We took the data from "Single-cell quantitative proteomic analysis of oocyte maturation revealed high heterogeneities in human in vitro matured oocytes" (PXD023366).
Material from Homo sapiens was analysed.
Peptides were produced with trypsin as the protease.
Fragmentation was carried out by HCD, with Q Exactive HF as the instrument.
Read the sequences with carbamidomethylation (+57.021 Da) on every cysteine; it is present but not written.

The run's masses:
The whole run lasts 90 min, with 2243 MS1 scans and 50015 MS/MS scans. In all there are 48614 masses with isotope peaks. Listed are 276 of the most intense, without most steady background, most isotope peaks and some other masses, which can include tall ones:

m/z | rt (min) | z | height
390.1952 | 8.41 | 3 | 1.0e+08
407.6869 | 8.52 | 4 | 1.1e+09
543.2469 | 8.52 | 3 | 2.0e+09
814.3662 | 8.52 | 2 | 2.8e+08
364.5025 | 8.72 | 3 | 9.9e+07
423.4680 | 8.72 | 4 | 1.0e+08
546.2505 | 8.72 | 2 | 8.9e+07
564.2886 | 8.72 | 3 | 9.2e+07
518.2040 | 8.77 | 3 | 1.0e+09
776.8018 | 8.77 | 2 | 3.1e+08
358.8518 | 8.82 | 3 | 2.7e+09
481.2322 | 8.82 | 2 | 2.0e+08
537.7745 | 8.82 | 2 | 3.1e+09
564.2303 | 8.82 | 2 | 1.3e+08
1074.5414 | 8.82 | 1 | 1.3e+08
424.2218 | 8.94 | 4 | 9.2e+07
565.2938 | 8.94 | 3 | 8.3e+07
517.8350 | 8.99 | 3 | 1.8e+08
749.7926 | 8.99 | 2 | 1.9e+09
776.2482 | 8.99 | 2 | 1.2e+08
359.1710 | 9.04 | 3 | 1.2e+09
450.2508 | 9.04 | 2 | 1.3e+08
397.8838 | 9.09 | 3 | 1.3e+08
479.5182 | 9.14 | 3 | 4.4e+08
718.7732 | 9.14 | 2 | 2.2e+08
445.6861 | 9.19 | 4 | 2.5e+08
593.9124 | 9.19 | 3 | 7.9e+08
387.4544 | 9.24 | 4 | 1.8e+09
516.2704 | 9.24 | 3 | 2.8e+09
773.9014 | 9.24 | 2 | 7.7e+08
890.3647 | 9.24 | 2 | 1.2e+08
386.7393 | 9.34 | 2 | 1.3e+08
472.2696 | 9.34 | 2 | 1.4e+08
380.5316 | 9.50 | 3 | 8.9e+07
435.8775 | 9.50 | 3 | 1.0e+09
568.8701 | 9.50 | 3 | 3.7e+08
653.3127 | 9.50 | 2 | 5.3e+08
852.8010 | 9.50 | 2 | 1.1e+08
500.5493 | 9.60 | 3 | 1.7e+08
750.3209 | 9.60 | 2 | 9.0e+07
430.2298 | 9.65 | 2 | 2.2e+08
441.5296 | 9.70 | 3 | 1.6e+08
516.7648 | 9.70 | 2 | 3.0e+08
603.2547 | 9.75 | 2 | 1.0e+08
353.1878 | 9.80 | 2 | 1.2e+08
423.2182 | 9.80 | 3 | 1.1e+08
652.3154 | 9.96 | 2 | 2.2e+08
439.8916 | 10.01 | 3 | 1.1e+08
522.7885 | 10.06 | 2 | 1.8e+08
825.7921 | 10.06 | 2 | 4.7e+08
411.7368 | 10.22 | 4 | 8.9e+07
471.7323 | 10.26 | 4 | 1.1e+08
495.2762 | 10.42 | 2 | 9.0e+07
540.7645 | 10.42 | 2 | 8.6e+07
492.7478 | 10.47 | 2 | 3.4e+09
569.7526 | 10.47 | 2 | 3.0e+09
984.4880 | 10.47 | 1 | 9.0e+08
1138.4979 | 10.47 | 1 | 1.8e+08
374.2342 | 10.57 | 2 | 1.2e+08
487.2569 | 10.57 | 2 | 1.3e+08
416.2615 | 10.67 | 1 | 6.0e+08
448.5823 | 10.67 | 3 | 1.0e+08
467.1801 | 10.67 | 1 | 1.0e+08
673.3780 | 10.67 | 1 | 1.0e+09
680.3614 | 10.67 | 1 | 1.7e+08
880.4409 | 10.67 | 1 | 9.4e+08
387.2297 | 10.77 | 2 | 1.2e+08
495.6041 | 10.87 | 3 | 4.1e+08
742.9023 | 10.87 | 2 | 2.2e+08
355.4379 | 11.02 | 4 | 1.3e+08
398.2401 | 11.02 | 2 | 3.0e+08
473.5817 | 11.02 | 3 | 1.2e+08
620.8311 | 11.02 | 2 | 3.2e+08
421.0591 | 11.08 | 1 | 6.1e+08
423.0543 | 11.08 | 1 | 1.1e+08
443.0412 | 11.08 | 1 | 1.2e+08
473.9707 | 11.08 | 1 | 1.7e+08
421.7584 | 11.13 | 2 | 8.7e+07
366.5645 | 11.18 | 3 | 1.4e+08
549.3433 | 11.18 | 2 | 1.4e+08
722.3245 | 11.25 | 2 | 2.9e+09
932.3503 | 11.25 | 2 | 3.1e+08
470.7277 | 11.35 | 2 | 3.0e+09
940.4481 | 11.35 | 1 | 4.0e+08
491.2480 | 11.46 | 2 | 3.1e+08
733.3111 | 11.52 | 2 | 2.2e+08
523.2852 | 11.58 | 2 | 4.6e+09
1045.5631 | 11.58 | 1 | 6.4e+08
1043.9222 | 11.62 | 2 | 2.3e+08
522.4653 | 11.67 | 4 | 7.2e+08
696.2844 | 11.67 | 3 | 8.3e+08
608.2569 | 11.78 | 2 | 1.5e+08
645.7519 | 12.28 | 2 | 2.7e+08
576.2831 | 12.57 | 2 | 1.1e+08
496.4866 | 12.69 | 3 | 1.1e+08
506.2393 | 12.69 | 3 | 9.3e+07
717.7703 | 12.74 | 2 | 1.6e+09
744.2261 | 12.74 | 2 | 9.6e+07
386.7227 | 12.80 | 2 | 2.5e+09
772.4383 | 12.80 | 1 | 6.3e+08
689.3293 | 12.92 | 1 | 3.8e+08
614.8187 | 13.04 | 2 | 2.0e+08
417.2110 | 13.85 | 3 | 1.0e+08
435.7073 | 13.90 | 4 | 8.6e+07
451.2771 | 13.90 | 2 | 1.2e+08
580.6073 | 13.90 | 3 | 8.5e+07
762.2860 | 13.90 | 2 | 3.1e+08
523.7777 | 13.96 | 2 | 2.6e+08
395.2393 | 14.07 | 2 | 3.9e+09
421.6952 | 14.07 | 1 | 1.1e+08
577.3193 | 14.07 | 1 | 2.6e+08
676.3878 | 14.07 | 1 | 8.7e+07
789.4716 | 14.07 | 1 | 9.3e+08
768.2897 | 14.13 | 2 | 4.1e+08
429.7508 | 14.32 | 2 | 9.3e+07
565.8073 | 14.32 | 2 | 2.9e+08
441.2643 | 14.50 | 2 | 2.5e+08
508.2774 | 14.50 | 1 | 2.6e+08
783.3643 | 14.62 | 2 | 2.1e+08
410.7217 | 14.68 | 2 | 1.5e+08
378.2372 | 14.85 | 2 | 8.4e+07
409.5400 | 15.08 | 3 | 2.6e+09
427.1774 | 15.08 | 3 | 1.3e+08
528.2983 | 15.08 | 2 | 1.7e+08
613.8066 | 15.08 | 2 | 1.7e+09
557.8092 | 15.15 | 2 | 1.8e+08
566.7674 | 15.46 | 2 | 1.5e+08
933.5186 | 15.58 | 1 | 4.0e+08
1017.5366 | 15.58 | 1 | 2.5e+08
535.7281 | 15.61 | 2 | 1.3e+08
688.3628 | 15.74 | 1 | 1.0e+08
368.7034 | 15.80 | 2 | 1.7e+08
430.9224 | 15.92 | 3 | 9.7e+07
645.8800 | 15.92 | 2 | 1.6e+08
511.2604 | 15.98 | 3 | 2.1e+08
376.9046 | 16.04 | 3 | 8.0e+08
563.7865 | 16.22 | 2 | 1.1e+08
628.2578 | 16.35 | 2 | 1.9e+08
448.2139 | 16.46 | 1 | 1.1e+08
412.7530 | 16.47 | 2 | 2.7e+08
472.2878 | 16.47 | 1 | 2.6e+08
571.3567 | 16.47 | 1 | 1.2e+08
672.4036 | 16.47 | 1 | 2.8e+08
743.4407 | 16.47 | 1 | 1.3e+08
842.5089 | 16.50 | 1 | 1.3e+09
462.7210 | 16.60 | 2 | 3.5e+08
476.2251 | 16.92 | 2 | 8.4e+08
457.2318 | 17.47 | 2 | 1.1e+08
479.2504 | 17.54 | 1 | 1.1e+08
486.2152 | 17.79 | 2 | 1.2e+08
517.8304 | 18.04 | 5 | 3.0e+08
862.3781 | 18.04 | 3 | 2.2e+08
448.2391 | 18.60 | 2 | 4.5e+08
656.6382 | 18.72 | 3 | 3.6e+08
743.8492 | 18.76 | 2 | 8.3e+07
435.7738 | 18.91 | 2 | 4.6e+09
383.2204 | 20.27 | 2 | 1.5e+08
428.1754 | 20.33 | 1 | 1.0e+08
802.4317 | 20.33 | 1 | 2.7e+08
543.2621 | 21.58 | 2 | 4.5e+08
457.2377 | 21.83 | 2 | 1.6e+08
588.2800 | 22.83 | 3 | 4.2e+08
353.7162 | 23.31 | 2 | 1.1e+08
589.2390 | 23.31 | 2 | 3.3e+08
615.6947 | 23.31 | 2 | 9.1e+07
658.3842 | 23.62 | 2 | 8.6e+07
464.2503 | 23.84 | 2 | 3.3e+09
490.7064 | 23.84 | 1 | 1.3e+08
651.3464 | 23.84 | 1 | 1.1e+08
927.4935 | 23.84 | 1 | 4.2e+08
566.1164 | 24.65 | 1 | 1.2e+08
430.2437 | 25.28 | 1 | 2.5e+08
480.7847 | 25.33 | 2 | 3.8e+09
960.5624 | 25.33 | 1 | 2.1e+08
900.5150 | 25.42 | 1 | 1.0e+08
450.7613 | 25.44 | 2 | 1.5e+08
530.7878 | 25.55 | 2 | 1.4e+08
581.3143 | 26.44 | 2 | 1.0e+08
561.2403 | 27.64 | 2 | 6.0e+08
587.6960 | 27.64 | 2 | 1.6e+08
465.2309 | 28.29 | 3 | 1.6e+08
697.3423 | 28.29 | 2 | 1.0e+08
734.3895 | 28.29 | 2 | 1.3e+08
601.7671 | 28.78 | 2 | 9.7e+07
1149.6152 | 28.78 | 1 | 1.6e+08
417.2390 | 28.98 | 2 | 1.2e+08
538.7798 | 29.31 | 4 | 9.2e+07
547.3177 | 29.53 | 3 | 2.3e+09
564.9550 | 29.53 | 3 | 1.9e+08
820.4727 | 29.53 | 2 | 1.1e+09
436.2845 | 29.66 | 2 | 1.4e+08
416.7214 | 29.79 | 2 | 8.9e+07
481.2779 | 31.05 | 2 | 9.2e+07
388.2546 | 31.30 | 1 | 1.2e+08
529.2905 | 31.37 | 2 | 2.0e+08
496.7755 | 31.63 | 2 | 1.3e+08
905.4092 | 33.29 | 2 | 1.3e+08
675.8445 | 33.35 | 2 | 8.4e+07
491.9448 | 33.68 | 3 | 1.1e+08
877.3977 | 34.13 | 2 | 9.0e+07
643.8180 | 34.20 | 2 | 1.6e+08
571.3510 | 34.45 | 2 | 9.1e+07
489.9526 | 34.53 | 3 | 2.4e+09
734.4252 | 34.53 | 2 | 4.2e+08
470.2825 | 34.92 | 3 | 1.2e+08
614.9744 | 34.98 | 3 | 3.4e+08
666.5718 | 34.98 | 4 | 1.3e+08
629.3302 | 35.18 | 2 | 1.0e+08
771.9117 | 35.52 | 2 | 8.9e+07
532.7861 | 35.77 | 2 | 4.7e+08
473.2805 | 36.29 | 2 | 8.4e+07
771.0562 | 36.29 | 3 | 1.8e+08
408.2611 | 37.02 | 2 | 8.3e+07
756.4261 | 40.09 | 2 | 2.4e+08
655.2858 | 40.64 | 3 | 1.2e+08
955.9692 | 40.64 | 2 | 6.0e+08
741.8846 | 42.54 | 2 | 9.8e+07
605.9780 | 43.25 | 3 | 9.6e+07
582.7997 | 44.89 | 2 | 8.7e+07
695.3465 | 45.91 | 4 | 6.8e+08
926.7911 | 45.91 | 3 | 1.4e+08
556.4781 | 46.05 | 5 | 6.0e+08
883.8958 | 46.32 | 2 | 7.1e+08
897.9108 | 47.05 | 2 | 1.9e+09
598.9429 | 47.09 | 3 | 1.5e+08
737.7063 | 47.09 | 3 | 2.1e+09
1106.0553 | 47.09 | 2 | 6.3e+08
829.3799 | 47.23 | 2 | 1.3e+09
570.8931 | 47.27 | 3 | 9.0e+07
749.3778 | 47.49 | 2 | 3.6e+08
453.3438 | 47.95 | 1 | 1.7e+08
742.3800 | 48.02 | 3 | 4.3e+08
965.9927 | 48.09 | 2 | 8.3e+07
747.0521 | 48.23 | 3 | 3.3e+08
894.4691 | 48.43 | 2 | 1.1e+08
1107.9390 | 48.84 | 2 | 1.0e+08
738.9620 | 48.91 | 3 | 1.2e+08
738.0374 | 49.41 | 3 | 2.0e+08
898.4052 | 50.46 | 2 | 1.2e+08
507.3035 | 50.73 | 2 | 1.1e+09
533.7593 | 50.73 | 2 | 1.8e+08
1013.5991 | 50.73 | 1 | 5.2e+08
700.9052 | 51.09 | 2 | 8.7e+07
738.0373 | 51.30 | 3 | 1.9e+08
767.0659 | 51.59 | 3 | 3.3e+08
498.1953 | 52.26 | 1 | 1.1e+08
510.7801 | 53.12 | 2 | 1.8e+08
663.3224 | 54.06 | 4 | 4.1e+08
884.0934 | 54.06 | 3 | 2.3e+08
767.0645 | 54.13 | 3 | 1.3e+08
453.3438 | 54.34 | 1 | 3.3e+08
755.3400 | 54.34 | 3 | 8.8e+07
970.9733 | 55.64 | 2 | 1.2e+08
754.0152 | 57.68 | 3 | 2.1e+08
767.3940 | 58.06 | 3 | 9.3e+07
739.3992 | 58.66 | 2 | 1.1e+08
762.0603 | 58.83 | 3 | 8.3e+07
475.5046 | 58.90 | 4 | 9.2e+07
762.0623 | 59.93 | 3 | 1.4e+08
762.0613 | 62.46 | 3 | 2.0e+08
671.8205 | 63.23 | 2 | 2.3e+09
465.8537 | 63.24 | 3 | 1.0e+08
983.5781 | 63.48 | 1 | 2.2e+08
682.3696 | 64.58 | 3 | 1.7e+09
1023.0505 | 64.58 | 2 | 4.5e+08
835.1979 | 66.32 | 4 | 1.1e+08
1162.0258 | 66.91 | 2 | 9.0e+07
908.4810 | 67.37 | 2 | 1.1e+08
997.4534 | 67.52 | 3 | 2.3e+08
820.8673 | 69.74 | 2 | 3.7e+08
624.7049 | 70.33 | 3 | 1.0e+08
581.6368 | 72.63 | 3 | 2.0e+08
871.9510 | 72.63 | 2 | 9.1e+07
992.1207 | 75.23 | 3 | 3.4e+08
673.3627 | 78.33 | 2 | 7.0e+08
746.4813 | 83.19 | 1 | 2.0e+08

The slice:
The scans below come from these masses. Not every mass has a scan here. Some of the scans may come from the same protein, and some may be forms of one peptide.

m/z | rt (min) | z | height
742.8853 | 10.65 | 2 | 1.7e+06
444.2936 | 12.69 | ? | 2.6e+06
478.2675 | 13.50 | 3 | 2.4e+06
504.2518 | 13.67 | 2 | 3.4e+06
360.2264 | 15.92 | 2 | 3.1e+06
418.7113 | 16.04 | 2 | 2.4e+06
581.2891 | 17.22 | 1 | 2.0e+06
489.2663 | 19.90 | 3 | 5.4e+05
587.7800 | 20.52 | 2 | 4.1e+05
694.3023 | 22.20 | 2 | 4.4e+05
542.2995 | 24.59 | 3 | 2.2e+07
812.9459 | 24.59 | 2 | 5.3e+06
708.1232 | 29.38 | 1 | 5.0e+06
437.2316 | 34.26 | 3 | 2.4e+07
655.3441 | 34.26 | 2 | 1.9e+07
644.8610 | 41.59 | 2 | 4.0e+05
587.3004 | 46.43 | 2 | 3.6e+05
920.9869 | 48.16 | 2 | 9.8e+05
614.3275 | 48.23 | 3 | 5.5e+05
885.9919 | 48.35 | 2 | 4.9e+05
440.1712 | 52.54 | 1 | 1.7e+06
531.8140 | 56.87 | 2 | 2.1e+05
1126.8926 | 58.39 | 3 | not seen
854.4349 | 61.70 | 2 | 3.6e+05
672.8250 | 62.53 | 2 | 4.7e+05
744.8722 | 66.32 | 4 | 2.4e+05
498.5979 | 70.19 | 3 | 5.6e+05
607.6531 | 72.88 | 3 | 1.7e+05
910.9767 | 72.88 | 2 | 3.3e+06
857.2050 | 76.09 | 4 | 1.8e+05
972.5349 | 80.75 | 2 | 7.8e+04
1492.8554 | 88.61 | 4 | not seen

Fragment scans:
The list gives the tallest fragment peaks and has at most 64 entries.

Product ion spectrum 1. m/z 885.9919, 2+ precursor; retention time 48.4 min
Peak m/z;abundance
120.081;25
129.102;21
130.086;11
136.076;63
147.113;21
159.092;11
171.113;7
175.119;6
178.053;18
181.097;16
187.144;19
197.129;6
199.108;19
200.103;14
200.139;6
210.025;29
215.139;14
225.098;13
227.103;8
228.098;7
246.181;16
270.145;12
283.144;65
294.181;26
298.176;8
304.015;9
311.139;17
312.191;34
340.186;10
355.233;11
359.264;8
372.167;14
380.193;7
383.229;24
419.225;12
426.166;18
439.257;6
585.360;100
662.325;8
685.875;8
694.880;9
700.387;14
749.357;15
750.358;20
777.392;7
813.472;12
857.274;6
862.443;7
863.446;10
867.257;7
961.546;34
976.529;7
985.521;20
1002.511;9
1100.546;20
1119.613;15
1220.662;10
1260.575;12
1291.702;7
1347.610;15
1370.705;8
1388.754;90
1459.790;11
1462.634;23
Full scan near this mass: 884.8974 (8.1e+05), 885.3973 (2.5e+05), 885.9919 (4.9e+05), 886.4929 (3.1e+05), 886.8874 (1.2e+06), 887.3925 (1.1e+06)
Peptide matches:
1) PTLAPATGTPVVGGLTYR: high
Annotated peaks:
136.076: imm Y
171.113: a2
175.119: y1
181.097: b2-H2O
199.108: b2
270.145: internal-PAT
294.181: b3-H2O
298.176: internal-TPV
312.191: b3
355.233: a4
383.229: b4
685.875: y14-H2O 2+
694.880: y14 2+
961.546: y9
1119.613: y11
1220.662: y12
1291.702: y13
1388.754: y14
1459.790: y15

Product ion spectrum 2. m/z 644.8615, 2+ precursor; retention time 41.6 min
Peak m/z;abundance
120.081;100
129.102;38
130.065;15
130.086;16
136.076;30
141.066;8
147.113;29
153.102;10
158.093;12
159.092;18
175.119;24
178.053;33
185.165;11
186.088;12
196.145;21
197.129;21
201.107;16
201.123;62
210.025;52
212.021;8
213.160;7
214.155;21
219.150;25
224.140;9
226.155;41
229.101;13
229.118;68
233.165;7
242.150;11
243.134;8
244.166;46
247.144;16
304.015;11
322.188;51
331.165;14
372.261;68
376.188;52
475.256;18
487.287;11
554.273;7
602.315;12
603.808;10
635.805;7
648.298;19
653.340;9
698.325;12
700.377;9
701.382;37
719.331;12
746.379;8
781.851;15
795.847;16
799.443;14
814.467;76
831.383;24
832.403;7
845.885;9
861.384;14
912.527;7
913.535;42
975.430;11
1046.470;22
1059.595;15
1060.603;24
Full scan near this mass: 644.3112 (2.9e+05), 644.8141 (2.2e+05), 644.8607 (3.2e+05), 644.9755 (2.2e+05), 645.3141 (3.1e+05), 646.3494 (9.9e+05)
Peptide matches:
1) DLFVIVDDPKK: very high
Annotated peaks:
120.081: imm F
129.102: y1-H2O
130.086: y1-NH3
147.113: y1
185.165: internal-VI-CO
201.123: a2
213.160: internal-VI
219.150: internal-FV-CO
226.155: internal-PK
229.118: b2
247.144: internal-FV
372.261: y3
376.188: b3
475.256: b4
487.287: y4
602.315: y5
701.382: y6
814.467: y7
913.535: y8
1060.603: y9
Likely also present: QLANYNFDFR, charge 2, m/z 644.31; its peaks: y1 175.119, b2 242.150, y2 322.188, y5 698.325, y6 861.384, y7 975.430, y8 1046.470

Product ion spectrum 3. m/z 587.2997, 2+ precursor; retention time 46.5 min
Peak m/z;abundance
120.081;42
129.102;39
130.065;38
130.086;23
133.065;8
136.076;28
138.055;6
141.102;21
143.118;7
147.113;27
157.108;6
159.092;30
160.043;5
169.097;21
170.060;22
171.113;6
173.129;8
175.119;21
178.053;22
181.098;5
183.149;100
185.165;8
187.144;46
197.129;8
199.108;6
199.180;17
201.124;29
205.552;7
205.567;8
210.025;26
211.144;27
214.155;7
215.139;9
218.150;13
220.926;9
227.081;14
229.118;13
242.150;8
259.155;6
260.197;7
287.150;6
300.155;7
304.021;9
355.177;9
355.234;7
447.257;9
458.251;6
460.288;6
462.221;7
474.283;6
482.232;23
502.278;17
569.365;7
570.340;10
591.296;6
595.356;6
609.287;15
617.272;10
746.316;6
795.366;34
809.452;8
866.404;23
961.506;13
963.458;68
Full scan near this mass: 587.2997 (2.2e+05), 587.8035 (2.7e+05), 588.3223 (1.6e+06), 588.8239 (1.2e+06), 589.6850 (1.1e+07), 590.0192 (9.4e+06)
Peptide matches:
1) PLPAWFDEAK: very high
Annotated peaks:
120.081: imm F
129.102: y1-H2O
130.086: y1-NH3
141.102: internal-PA-CO
147.113: y1
159.092: imm W
169.097: internal-PA
183.149: a2
201.124: y2-NH3
211.144: b2
218.150: y2
355.177: internal-PAW
462.221: y4
482.232: y8 2+
609.287: y5
617.272: internal-PAWFD
746.316: internal-PAWFDE
795.366: y6
866.404: y7
963.458: y8

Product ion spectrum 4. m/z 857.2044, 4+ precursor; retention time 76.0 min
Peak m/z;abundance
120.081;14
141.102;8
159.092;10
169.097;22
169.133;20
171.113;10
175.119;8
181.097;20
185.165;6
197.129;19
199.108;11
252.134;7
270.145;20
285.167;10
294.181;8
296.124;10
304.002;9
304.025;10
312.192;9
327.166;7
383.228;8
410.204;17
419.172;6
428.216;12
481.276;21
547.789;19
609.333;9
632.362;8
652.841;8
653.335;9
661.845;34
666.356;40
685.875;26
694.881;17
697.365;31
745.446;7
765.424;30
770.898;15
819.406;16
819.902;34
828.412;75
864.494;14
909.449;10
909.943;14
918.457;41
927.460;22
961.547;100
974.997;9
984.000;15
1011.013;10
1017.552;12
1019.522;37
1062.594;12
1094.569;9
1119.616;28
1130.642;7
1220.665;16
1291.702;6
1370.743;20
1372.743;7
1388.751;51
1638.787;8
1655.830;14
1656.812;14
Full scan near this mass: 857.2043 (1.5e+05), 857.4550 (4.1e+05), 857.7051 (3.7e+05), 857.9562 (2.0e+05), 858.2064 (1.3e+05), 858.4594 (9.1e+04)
Against scan 1, this peptide measures about 1654.82 Da heavier. Shared peaks include that scan's y1, y9, y11, y12, y13, y14 and y14 2+.
Peptide matches:
1) QRPIHLSFDIDAFDPTLAPATGTPVVGGLTYR: very high
Annotated peaks:
120.081: imm F
141.102: internal-AP-CO
169.097: internal-AP
169.133: internal-PV-CO
171.113: internal-GL
175.119: y1
181.097: internal-PT-H2O
197.129: internal-PV
199.108: internal-PT
252.134: internal-PAT-H2O
270.145: internal-PAT
285.167: b2
294.181: internal-PTL-H2O
312.192: internal-PTL
327.166: internal-PATG
383.228: internal-PTLA
428.216: internal-PATGT
481.276: y9 2+
547.789: b9 2+
609.333: y5
632.362: b5
652.841: b11-H2O 2+
653.335: b11-NH3 2+
661.845: b11 2+
666.356: y6
685.875: y14-H2O 2+
694.881: y14 2+
697.365: b12 2+
745.446: b6
765.424: y7
770.898: b13 2+
819.406: b14-H2O 2+
819.902: b14-NH3 2+
828.412: b14 2+
864.494: y8
918.457: b16-H2O 2+
927.460: b16 2+
961.547: y9
974.997: b17-H2O 2+
984.000: b17 2+
1011.013: b18-NH3 2+
1019.522: b18 2+
1062.594: y10
1094.569: b9
1119.616: y11
1220.665: y12
1291.702: y13
1370.743: y14-H2O
1388.751: y14
1638.787: b14-NH3
1655.830: b14

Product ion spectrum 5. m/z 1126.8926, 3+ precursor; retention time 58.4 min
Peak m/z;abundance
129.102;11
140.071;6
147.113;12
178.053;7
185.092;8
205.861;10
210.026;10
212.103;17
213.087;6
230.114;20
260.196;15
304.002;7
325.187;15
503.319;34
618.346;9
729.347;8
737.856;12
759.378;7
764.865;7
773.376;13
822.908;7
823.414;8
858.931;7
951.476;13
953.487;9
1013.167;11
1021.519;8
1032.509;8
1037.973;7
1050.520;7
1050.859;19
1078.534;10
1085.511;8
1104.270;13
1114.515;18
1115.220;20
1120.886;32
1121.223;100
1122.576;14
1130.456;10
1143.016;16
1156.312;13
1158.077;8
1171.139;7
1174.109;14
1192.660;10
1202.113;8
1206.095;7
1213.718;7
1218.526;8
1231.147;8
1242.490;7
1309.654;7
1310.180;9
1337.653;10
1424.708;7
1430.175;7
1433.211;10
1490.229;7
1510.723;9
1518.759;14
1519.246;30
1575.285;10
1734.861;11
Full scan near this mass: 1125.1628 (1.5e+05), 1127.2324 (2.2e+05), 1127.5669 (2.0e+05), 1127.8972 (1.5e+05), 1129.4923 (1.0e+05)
Peptide matches: not identified

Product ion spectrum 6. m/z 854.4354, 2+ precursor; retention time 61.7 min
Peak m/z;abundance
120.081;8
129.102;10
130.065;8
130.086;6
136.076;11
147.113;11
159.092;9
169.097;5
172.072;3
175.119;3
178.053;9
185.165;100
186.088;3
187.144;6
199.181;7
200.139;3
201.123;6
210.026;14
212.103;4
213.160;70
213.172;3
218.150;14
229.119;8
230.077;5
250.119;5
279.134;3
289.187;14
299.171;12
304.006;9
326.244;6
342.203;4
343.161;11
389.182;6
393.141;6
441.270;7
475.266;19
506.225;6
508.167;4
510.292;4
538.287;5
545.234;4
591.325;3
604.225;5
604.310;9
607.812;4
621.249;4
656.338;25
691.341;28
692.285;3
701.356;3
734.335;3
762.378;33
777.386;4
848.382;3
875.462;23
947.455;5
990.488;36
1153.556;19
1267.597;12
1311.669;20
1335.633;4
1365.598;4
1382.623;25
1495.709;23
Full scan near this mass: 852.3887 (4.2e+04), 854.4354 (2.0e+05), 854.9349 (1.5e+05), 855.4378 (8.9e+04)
Peptide matches:
1) VILDNYDLASEWAAK: very high
Annotated peaks:
129.102: y1-H2O
130.086: y1-NH3
136.076: imm Y
147.113: y1
159.092: imm W
185.165: a2
200.139: y2-H2O
201.123: y2-NH3
213.160: b2
218.150: y2
229.119: internal-LD
230.077: internal-DN
289.187: y3
326.244: b3
342.203: internal-ILD
343.161: internal-LDN
393.141: internal-DNY
441.270: b4
475.266: y4
506.225: internal-LDNY
508.167: internal-DNYD
538.287: b5-NH3
604.310: y5
691.341: y6
701.356: b6-NH3
762.378: y7
875.462: y8
990.488: y9
1153.556: y10
1267.597: y11
1365.598: y12-NH3
1382.623: y12
1495.709: y13

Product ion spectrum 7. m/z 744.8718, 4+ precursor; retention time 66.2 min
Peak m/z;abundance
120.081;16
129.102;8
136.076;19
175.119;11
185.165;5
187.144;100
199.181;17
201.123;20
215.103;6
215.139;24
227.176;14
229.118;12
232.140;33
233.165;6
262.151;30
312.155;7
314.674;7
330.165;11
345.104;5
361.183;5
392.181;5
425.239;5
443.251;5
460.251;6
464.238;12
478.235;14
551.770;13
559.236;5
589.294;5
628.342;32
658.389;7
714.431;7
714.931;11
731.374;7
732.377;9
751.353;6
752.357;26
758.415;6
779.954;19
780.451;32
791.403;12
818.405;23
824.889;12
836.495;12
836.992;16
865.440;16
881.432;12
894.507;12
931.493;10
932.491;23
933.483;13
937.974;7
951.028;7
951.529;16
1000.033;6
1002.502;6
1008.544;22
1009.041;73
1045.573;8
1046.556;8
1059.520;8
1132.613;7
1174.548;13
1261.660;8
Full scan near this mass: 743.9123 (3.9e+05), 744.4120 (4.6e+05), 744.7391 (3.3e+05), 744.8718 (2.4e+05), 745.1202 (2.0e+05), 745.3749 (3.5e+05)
Peptide matches:
1) VDDKVNFHFILFNNVDGHLYELDGR: very high
Annotated peaks:
120.081: imm F
136.076: imm Y
175.119: y1
215.103: b2
232.140: y2
460.251: y4
478.235: b8 2+
551.770: b9 2+
589.294: y5
751.353: y13 2+
752.357: y6
818.405: b7
824.889: y14 2+
865.440: y7
881.432: y15 2+
937.974: y16 2+
1002.502: y8
1059.520: y9
1174.548: y10

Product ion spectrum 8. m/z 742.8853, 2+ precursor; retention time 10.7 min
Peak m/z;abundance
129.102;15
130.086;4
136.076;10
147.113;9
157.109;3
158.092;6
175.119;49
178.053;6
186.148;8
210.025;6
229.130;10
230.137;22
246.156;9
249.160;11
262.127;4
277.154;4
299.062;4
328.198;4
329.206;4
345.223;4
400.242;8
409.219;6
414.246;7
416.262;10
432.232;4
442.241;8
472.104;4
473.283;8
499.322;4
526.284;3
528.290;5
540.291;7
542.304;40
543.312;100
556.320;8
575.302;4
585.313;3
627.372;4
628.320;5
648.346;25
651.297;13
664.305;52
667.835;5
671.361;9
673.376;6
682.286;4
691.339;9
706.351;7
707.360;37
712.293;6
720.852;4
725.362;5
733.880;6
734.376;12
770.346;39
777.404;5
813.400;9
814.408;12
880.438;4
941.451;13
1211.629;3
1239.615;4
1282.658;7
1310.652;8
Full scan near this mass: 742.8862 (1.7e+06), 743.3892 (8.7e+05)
Peptide matches:
1) KGKEWQGVYYAR: high
Annotated peaks:
136.076: imm Y
157.109: y1-H2O
158.092: y1-NH3
175.119: y1
229.130: y2-NH3
246.156: y2
409.219: y3
733.880: p-H2O 2+
734.376: p-NH3 2+
1211.629: a10
1239.615: b10
1282.658: a11
1310.652: b11

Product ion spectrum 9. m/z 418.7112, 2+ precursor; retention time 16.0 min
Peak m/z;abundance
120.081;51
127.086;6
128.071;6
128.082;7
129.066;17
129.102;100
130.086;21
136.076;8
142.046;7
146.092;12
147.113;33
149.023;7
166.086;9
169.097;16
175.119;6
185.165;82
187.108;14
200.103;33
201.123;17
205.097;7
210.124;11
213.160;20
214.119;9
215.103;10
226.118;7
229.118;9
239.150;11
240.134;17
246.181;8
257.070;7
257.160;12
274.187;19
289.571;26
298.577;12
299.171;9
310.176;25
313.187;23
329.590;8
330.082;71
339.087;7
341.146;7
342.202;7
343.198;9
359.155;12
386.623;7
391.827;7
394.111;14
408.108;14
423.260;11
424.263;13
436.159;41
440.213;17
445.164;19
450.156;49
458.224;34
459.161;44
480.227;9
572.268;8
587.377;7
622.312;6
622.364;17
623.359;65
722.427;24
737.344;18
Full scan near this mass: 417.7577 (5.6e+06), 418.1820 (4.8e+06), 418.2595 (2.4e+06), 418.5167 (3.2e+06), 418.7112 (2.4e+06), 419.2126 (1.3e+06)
Peptide matches:
1) VDDKVNF: low
Annotated peaks:
120.081: imm F
166.086: y1
187.108: a2
215.103: b2
440.213: b4-H2O
458.224: b4
737.344: y6

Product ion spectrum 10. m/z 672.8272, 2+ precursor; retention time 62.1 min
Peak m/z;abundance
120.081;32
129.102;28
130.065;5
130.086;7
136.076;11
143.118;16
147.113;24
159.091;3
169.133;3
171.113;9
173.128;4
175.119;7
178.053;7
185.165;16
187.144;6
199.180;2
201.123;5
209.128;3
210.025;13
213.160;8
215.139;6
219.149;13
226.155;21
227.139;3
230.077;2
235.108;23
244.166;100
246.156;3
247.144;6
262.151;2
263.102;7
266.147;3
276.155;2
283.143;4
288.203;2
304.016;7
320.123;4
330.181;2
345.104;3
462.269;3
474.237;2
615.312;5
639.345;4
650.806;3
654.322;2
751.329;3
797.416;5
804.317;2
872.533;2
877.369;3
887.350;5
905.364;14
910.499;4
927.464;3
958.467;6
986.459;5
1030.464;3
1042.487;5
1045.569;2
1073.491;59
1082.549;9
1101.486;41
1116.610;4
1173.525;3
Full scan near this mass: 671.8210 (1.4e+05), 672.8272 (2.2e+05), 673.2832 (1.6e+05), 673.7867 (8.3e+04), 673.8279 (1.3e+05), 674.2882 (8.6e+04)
Peptide matches: unknown

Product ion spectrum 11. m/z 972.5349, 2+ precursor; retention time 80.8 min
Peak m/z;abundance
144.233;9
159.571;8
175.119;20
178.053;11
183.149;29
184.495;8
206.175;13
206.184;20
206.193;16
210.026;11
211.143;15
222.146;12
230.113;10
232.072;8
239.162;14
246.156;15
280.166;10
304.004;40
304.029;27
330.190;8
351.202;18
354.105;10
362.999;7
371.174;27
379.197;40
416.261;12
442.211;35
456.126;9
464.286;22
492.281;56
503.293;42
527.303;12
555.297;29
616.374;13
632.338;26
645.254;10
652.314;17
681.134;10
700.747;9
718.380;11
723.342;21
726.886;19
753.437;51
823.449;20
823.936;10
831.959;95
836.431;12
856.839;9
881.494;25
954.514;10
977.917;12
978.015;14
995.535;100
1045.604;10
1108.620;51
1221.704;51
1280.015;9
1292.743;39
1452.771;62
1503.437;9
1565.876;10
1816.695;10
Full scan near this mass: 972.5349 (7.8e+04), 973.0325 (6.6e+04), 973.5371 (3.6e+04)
Peptide matches:
1) (-17.03)-QGIPLCALINQHLSGLAR: high
Annotated peaks:
175.119: y1
183.149: internal-IP-CO
211.143: internal-IP
246.156: y2
351.202: a4
371.174: internal-PLC
379.197: b4
416.261: y4
442.211: internal-PLCA
464.286: a5
492.281: b5
503.293: y5
555.297: internal-PLCAL
616.374: y6
652.314: b6
718.380: y13-NH3 2+
723.342: b7
726.886: y13 2+
753.437: y7
823.449: y15-NH3 2+
831.959: y15 2+
836.431: b8
881.494: y8
995.535: y9
1108.620: y10
1221.704: y11
1292.743: y12
1452.771: y13

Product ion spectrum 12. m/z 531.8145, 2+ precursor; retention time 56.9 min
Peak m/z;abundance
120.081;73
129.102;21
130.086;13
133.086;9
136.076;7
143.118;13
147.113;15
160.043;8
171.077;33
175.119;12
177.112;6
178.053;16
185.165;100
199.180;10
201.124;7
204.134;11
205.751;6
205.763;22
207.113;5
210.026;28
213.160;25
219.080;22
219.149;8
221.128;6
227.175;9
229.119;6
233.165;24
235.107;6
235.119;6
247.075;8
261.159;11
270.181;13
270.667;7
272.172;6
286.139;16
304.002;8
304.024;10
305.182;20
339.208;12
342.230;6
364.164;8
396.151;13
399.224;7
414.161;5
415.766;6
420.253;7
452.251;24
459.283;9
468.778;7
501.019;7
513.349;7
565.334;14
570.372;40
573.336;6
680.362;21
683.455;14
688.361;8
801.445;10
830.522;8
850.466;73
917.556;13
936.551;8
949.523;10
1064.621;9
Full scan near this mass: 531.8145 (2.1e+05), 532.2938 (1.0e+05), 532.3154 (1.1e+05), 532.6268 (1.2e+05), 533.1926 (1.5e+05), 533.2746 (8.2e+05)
Peptide matches:
1) LVGIDIFTGK: very high
Annotated peaks:
120.081: imm F
129.102: y1-H2O
130.086: y1-NH3
147.113: y1
185.165: a2
201.124: internal-ID-CO
204.134: y2
213.160: b2
229.119: internal-ID
233.165: internal-IF-CO
261.159: internal-IF
270.181: b3
286.139: internal-GID
305.182: y3
399.224: internal-GIDI
452.251: y4
565.334: y5
680.362: y6
850.466: y8

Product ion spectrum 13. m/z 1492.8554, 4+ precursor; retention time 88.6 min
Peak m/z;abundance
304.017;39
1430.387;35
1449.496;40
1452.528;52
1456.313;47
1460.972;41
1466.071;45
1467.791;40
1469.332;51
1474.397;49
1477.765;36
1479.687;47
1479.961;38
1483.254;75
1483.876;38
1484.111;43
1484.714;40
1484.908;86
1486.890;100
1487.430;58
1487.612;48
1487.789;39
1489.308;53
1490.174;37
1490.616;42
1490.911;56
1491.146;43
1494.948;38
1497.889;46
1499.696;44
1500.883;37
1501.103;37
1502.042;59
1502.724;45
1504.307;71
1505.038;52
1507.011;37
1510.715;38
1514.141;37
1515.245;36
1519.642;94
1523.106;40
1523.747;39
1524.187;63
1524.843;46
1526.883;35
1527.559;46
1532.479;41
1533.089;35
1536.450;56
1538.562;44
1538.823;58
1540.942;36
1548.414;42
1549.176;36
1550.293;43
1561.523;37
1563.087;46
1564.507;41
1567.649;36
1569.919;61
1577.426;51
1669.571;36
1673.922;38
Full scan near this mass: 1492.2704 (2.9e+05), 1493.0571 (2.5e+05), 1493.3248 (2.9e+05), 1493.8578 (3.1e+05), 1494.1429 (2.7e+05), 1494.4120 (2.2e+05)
Peptide matches: unassigned

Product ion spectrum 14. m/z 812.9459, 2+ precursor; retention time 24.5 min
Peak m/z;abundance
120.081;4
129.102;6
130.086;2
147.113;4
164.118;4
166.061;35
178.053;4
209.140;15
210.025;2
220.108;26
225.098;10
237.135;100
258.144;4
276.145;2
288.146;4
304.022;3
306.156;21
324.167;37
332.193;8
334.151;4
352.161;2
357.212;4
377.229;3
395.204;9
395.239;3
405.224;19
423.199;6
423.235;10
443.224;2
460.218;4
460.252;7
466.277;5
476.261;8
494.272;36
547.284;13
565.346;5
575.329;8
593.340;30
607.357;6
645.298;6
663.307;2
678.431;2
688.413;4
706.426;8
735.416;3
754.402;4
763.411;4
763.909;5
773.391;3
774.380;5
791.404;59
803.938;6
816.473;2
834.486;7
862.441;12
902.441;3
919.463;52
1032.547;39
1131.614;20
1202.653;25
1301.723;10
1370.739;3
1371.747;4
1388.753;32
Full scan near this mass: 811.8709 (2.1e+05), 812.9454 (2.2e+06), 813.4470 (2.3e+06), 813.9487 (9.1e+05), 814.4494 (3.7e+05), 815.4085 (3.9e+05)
Peptide matches:
1) VHSVAVIGAPFSQGQK: very high
Annotated peaks:
120.081: imm F
129.102: y1-H2O
130.086: y1-NH3
147.113: y1
209.140: a2
225.098: internal-HS
237.135: b2
258.144: y2-NH3
306.156: b3-H2O
324.167: b3
332.193: y3
357.212: internal-SVAV
395.204: internal-HSVA
395.239: a4
405.224: b4-H2O
423.235: b4
443.224: y4-NH3
460.218: internal-PFSQ
460.252: y4
466.277: b10 2+
476.261: b5-H2O
494.272: b5
547.284: y5
565.346: a6
575.329: b6-H2O
593.340: b6
645.298: internal-PFSQGQ
678.431: a7
688.413: b7-H2O
706.426: b7
754.402: y15-H2O 2+
763.411: y15 2+
763.909: y15 2+ iso1
773.391: y7-H2O
774.380: y7-NH3
791.404: y7
803.938: p-H2O 2+
816.473: b9-H2O
834.486: b9
862.441: y8
902.441: y9-NH3
919.463: y9
1032.547: y10
1131.614: y11
1202.653: y12
1301.723: y13
1370.739: y14-H2O
1371.747: y14-H2O iso1
1388.753: y14

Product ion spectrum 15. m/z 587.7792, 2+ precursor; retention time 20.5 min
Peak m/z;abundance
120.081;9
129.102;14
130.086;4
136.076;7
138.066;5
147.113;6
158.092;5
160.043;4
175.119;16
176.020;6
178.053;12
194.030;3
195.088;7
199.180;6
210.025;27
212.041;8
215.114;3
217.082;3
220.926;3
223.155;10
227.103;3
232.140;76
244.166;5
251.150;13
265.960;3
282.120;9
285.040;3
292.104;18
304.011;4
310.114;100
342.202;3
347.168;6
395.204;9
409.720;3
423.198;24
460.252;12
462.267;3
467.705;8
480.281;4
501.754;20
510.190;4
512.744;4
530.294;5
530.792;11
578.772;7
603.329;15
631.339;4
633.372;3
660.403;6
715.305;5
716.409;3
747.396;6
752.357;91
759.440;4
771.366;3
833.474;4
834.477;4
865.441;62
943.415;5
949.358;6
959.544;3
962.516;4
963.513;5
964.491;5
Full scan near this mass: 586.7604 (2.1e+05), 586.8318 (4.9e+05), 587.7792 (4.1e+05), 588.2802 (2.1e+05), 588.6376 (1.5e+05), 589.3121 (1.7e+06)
Compared with scan 7, the neutral mass is about 1801.91 Da lighter. Recurring here: scan 7's y1, y2, y4, y6 and y7.
Peptide matches:
1) DGHLYELDGR: very high
Annotated peaks:
136.076: imm Y
158.092: y1-NH3
175.119: y1
195.088: internal-GH
215.114: y2-NH3
223.155: internal-HL-CO
232.140: y2
251.150: internal-HL
282.120: a3
292.104: b3-H2O
310.114: b3
347.168: y3
395.204: a4
423.198: b4
460.252: y4
501.754: y8 2+
578.772: p-H2O 2+
715.305: b6
752.357: y6
865.441: y7
943.415: b8

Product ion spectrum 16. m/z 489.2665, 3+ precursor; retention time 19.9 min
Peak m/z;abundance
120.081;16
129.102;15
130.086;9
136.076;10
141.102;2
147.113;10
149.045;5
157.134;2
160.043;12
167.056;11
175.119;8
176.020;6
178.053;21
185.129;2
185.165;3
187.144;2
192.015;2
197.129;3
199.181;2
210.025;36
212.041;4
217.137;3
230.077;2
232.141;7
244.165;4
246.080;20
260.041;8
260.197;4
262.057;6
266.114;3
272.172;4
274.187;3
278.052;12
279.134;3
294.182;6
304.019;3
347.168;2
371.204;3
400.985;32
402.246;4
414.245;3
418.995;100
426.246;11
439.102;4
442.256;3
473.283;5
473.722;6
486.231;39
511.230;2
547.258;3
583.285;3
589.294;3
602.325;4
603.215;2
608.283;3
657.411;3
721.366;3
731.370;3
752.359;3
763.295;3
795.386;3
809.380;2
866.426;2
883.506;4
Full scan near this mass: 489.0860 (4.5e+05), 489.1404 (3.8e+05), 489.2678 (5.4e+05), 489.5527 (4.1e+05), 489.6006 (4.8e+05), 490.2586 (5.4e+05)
Peptide matches:
1) RDVDPPEHFILK: very high
Annotated peaks:
120.081: imm F
129.102: y1-H2O
130.086: y1-NH3
147.113: y1
187.144: y3 2+
260.197: y2
371.204: b3
442.256: y7 2+
473.722: b8 2+
486.231: b4
511.230: internal-PEHF
547.258: b9 2+
583.285: b5
608.283: internal-PPEHF
657.411: y5
721.366: internal-PPEHFI
809.380: b7
883.506: y7

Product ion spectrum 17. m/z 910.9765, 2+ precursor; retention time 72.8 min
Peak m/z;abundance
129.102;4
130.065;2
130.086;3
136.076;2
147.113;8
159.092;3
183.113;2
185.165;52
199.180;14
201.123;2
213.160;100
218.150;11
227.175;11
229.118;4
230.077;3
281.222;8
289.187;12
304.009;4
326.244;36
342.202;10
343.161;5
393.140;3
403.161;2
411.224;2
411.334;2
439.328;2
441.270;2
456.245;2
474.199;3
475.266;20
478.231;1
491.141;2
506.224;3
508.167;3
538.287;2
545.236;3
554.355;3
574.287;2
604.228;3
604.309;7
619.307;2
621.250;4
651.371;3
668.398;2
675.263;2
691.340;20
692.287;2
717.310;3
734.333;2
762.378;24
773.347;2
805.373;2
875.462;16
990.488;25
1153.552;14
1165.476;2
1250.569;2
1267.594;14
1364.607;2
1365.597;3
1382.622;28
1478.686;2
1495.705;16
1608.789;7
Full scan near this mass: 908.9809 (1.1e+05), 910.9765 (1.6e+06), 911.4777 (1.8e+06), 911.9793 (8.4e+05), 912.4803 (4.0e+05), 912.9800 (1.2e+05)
Relative to scan 6, the neutral mass is about 113.08 Da heavier. Shared peaks include scan 6's y6, y7, y8, y9, y10, y11, y12 and y13. Moved by the same mass: that scan's b2 to 326.244 (b3 here), b3 to 439.328 (b4 here), b4 to 554.355 (b5 here).
Peptide matches:
1) LVILDNYDLASEWAAK: very high
Annotated peaks:
129.102: y1-H2O
130.086: y1-NH3
136.076: imm Y
147.113: y1
159.092: imm W
185.165: a2
199.180: internal-IL-CO
201.123: y2-NH3
213.160: b2
218.150: y2
227.175: internal-IL
229.118: internal-LD
230.077: internal-DN
289.187: y3
326.244: b3
342.202: internal-ILD
343.161: internal-LDN
393.140: internal-DNY
403.161: internal-SEW
411.334: a4
439.328: b4
441.270: internal-VILD
456.245: internal-ILDN
474.199: internal-ASEW
475.266: y4
506.224: internal-LDNY
508.167: internal-DNYD
554.355: b5
604.309: y5
651.371: b6-NH3
668.398: b6
691.340: y6
762.378: y7
875.462: y8
990.488: y9
1153.552: y10
1250.569: y11-NH3
1267.594: y11
1364.607: y12-H2O
1365.597: y12-NH3
1382.622: y12
1478.686: y13-NH3
1495.705: y13
1608.789: y14

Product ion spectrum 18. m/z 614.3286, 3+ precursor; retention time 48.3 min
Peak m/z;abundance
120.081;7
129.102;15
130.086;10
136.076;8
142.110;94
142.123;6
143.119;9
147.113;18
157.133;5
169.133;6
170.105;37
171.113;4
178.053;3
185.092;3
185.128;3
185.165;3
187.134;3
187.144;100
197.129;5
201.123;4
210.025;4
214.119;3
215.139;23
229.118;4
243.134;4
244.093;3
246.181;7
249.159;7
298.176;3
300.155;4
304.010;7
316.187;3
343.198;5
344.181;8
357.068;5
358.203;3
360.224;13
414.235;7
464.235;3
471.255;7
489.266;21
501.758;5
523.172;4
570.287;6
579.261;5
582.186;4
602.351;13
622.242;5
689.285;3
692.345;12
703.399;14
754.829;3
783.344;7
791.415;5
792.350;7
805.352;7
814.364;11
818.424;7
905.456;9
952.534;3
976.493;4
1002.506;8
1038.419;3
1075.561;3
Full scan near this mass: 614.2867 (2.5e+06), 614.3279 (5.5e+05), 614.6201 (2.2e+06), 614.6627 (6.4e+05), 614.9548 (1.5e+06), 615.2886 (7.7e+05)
Peptide matches:
1) ALQEQPVVNAVIDDTTK: high
Annotated peaks:
129.102: y1-H2O
130.086: y1-NH3
147.113: y1
157.133: a2
185.128: b2
464.235: y4
570.287: b5
579.261: y5
692.345: y6
791.415: y7
976.493: y9
1075.561: y10

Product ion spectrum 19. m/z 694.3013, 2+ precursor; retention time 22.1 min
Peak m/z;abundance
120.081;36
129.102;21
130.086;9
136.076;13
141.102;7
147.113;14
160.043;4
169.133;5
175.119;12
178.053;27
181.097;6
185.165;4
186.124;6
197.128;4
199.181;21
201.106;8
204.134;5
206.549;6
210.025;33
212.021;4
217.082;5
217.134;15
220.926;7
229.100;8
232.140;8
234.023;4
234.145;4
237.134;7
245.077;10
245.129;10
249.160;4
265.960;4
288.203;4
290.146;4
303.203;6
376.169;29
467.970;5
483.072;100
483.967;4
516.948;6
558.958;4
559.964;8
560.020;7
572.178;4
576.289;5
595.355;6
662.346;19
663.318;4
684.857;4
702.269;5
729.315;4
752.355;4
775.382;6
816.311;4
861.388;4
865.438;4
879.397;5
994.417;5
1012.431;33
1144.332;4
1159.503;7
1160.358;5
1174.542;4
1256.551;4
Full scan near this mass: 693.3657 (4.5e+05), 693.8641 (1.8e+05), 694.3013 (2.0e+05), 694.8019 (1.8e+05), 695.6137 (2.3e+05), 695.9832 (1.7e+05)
Peptide matches:
1) MPFPVNHGASSED: moderate
Annotated peaks:
120.081: imm F
201.106: a2
229.100: b2
245.077: y2-H2O
376.169: b3
576.289: internal-PVNHGA
702.269: y7
816.311: y8
994.417: y10-H2O
1012.431: y10
1159.503: y11
1256.551: y12

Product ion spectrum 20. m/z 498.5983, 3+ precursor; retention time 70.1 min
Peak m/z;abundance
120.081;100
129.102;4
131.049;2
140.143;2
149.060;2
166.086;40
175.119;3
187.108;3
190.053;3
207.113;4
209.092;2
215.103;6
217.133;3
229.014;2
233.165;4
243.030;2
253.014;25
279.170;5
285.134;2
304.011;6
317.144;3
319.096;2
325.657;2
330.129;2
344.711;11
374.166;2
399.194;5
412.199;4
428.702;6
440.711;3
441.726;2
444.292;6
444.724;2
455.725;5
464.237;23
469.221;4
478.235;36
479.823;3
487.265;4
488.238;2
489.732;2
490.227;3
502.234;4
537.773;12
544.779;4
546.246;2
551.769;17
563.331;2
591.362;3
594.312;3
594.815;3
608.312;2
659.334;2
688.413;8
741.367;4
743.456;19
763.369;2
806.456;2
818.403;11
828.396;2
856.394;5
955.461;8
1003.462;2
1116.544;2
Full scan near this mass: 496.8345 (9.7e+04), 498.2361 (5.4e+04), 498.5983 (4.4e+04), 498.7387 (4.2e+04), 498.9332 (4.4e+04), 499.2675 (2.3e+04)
Compared with scan 7, the neutral mass is about 1482.69 Da lighter. Shared peaks include that scan's b2, b7, b8 2+ and b9 2+.
Peptide matches:
1) VDDKVNFHFILF: very high
Annotated peaks:
120.081: imm F
166.086: y1
187.108: a2
215.103: b2
279.170: y2
285.134: internal-FH
330.129: b3
478.235: b8 2+
546.246: internal-NFHF
551.769: b9 2+
608.312: b10 2+
818.403: b7
955.461: b8

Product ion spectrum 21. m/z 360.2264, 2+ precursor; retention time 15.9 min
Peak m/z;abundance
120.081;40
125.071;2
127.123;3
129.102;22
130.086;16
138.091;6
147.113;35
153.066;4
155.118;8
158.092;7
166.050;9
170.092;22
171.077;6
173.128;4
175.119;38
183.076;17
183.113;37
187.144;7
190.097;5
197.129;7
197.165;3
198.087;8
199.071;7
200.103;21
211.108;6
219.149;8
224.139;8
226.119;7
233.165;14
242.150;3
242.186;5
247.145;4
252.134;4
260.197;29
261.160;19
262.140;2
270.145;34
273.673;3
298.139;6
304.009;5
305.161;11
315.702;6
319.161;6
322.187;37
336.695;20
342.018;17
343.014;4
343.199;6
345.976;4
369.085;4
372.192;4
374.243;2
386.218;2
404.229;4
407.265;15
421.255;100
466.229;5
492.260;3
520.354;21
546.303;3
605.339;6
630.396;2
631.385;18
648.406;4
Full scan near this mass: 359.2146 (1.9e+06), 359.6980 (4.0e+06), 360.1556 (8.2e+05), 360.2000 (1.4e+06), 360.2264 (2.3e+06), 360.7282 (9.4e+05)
Peptide matches:
1) AGAIFIK: high
Annotated peaks:
120.081: imm F
129.102: y1-H2O
130.086: y1-NH3
147.113: y1
200.103: b3
242.150: internal-GAI
242.186: y2-H2O
260.197: y2
374.243: internal-IFI
407.265: y3
520.354: y4
631.385: y6-NH3
648.406: y6

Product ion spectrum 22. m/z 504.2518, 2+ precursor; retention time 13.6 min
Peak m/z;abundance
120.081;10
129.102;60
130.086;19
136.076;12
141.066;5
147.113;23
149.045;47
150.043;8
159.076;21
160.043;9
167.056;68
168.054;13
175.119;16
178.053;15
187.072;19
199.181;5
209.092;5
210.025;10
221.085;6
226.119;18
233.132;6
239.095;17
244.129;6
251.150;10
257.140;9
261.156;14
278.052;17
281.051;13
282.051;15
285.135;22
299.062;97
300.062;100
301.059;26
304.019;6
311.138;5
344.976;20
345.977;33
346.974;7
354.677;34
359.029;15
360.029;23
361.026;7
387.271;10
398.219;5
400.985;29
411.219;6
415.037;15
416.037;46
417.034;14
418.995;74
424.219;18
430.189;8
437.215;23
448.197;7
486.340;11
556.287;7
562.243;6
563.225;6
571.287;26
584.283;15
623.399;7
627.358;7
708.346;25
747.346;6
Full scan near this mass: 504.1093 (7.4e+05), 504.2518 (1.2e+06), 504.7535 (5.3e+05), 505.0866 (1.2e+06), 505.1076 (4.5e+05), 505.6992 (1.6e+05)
Peptide matches:
1) DAIHFYNK: very high
Annotated peaks:
120.081: imm F
129.102: y1-H2O
130.086: y1-NH3
136.076: imm Y
147.113: y1
159.076: a2
187.072: b2
244.129: y2-NH3
261.156: y2
354.677: y5 2+
398.219: internal-IHF
411.219: y6 2+
424.219: y3
437.215: b4
448.197: internal-HFY
556.287: a5
562.243: internal-HFYN
571.287: y4
584.283: b5
708.346: y5
747.346: b6

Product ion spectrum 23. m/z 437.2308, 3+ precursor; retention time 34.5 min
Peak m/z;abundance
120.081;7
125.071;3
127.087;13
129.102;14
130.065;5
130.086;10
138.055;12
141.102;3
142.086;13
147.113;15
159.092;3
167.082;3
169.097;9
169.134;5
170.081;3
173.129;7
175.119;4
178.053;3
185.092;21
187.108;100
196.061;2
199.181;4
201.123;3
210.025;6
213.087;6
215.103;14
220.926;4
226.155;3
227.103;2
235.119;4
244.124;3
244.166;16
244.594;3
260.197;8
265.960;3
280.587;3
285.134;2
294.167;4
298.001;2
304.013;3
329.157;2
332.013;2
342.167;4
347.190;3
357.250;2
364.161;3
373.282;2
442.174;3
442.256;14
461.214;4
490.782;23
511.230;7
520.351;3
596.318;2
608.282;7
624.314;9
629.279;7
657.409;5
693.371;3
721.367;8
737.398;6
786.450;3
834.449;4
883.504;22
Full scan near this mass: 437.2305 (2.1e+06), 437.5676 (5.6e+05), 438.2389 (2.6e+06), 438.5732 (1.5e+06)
Compared with scan 16, the neutral mass is about 156.11 Da lighter. The peaks in common include scan 16's y1, y2, y5, y7 and y7 2+. Moved by the same mass: scan 16's b3 to 215.103 (b2 here).
Peptide matches:
1) DVDPPEHFILK: very high
Annotated peaks:
120.081: imm F
129.102: y1-H2O
130.086: y1-NH3
147.113: y1
185.092: internal-DP-CO
187.108: a2
213.087: internal-DP
215.103: b2
227.103: internal-PE
260.197: y2
285.134: internal-HF
364.161: internal-PEH
373.282: y3
442.256: y7 2+
461.214: internal-PPEH
490.782: y8 2+
511.230: internal-PEHF
520.351: y4
608.282: internal-PPEHF
624.314: internal-PEHFI
657.409: y5
721.367: internal-PPEHFI
737.398: internal-PEHFIL
786.450: y6
883.504: y7

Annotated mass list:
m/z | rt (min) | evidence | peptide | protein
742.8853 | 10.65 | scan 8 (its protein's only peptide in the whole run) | KGKEWQGVYYAR | PDE8B (rests on one peptide)
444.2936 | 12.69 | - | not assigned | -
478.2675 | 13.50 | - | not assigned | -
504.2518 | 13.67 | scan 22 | DAIHFYNK | STIP1
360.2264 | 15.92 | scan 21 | AGAIFIK | SLC5A4
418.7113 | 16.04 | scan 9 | VDDKVNF (only a guess) | UCHL1, if the peptide is right
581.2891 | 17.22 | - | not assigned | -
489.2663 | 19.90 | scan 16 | RDVDPPEHFILK | ARG2
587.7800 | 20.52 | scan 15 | DGHLYELDGR | UCHL1 (or a close relative)
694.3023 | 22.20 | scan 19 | MPFPVNHGASSED (uncertain) | UCHL1, if the peptide is right
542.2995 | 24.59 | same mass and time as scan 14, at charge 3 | VHSVAVIGAPFSQGQK | ARG2
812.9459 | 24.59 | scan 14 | VHSVAVIGAPFSQGQK | ARG2
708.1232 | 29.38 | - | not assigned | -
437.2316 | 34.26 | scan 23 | DVDPPEHFILK | ARG2
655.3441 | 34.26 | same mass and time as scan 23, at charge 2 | DVDPPEHFILK | ARG2
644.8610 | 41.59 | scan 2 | DLFVIVDDPKK | SNX30
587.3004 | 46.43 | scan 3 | PLPAWFDEAK | FUCA1
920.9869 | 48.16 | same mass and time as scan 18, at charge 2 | ALQEQPVVNAVIDDTTK | DLST
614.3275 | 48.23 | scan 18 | ALQEQPVVNAVIDDTTK | DLST
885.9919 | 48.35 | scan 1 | PTLAPATGTPVVGGLTYR | ARG2
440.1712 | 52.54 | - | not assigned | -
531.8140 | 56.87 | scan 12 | LVGIDIFTGK | EIF5A (or a close relative)
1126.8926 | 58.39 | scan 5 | not assigned | -
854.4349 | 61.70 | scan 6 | VILDNYDLASEWAAK | GNPDA2
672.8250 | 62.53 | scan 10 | not assigned | -
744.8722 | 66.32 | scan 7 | VDDKVNFHFILFNNVDGHLYELDGR | UCHL1
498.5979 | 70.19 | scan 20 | VDDKVNFHFILF | UCHL1
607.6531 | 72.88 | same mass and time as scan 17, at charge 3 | LVILDNYDLASEWAAK | GNPDA2
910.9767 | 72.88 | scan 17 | LVILDNYDLASEWAAK | GNPDA2
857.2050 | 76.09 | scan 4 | QRPIHLSFDIDAFDPTLAPATGTPVVGGLTYR | ARG2
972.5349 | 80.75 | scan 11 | (-17.03)-QGIPLCALINQHLSGLAR | PDCL3
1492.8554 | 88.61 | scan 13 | not assigned | -

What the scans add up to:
- Scans 1, 4, 14, 16 and 23: 5 peptides of Arginase-2, mitochondrial (ARG2, P78540). These scans cover residues 23-38, 199-210 and 243-274 of its 354 residues.
- Scans 6 and 17: 2 peptides of Glucosamine-6-phosphate deaminase 2 (GNPDA2, Q8TDQ7). These scans cover residues 3-18 of its 276 residues.
- Scans 7, 15 and 20: 3 peptides of Ubiquitin carboxyl-terminal hydrolase isozyme L1 (UCHL1, P09936). These scans cover residues 154-178 of its 223 residues. 1 of the peptides could also come from a close relative. Scans 9 and 19 may belong here too.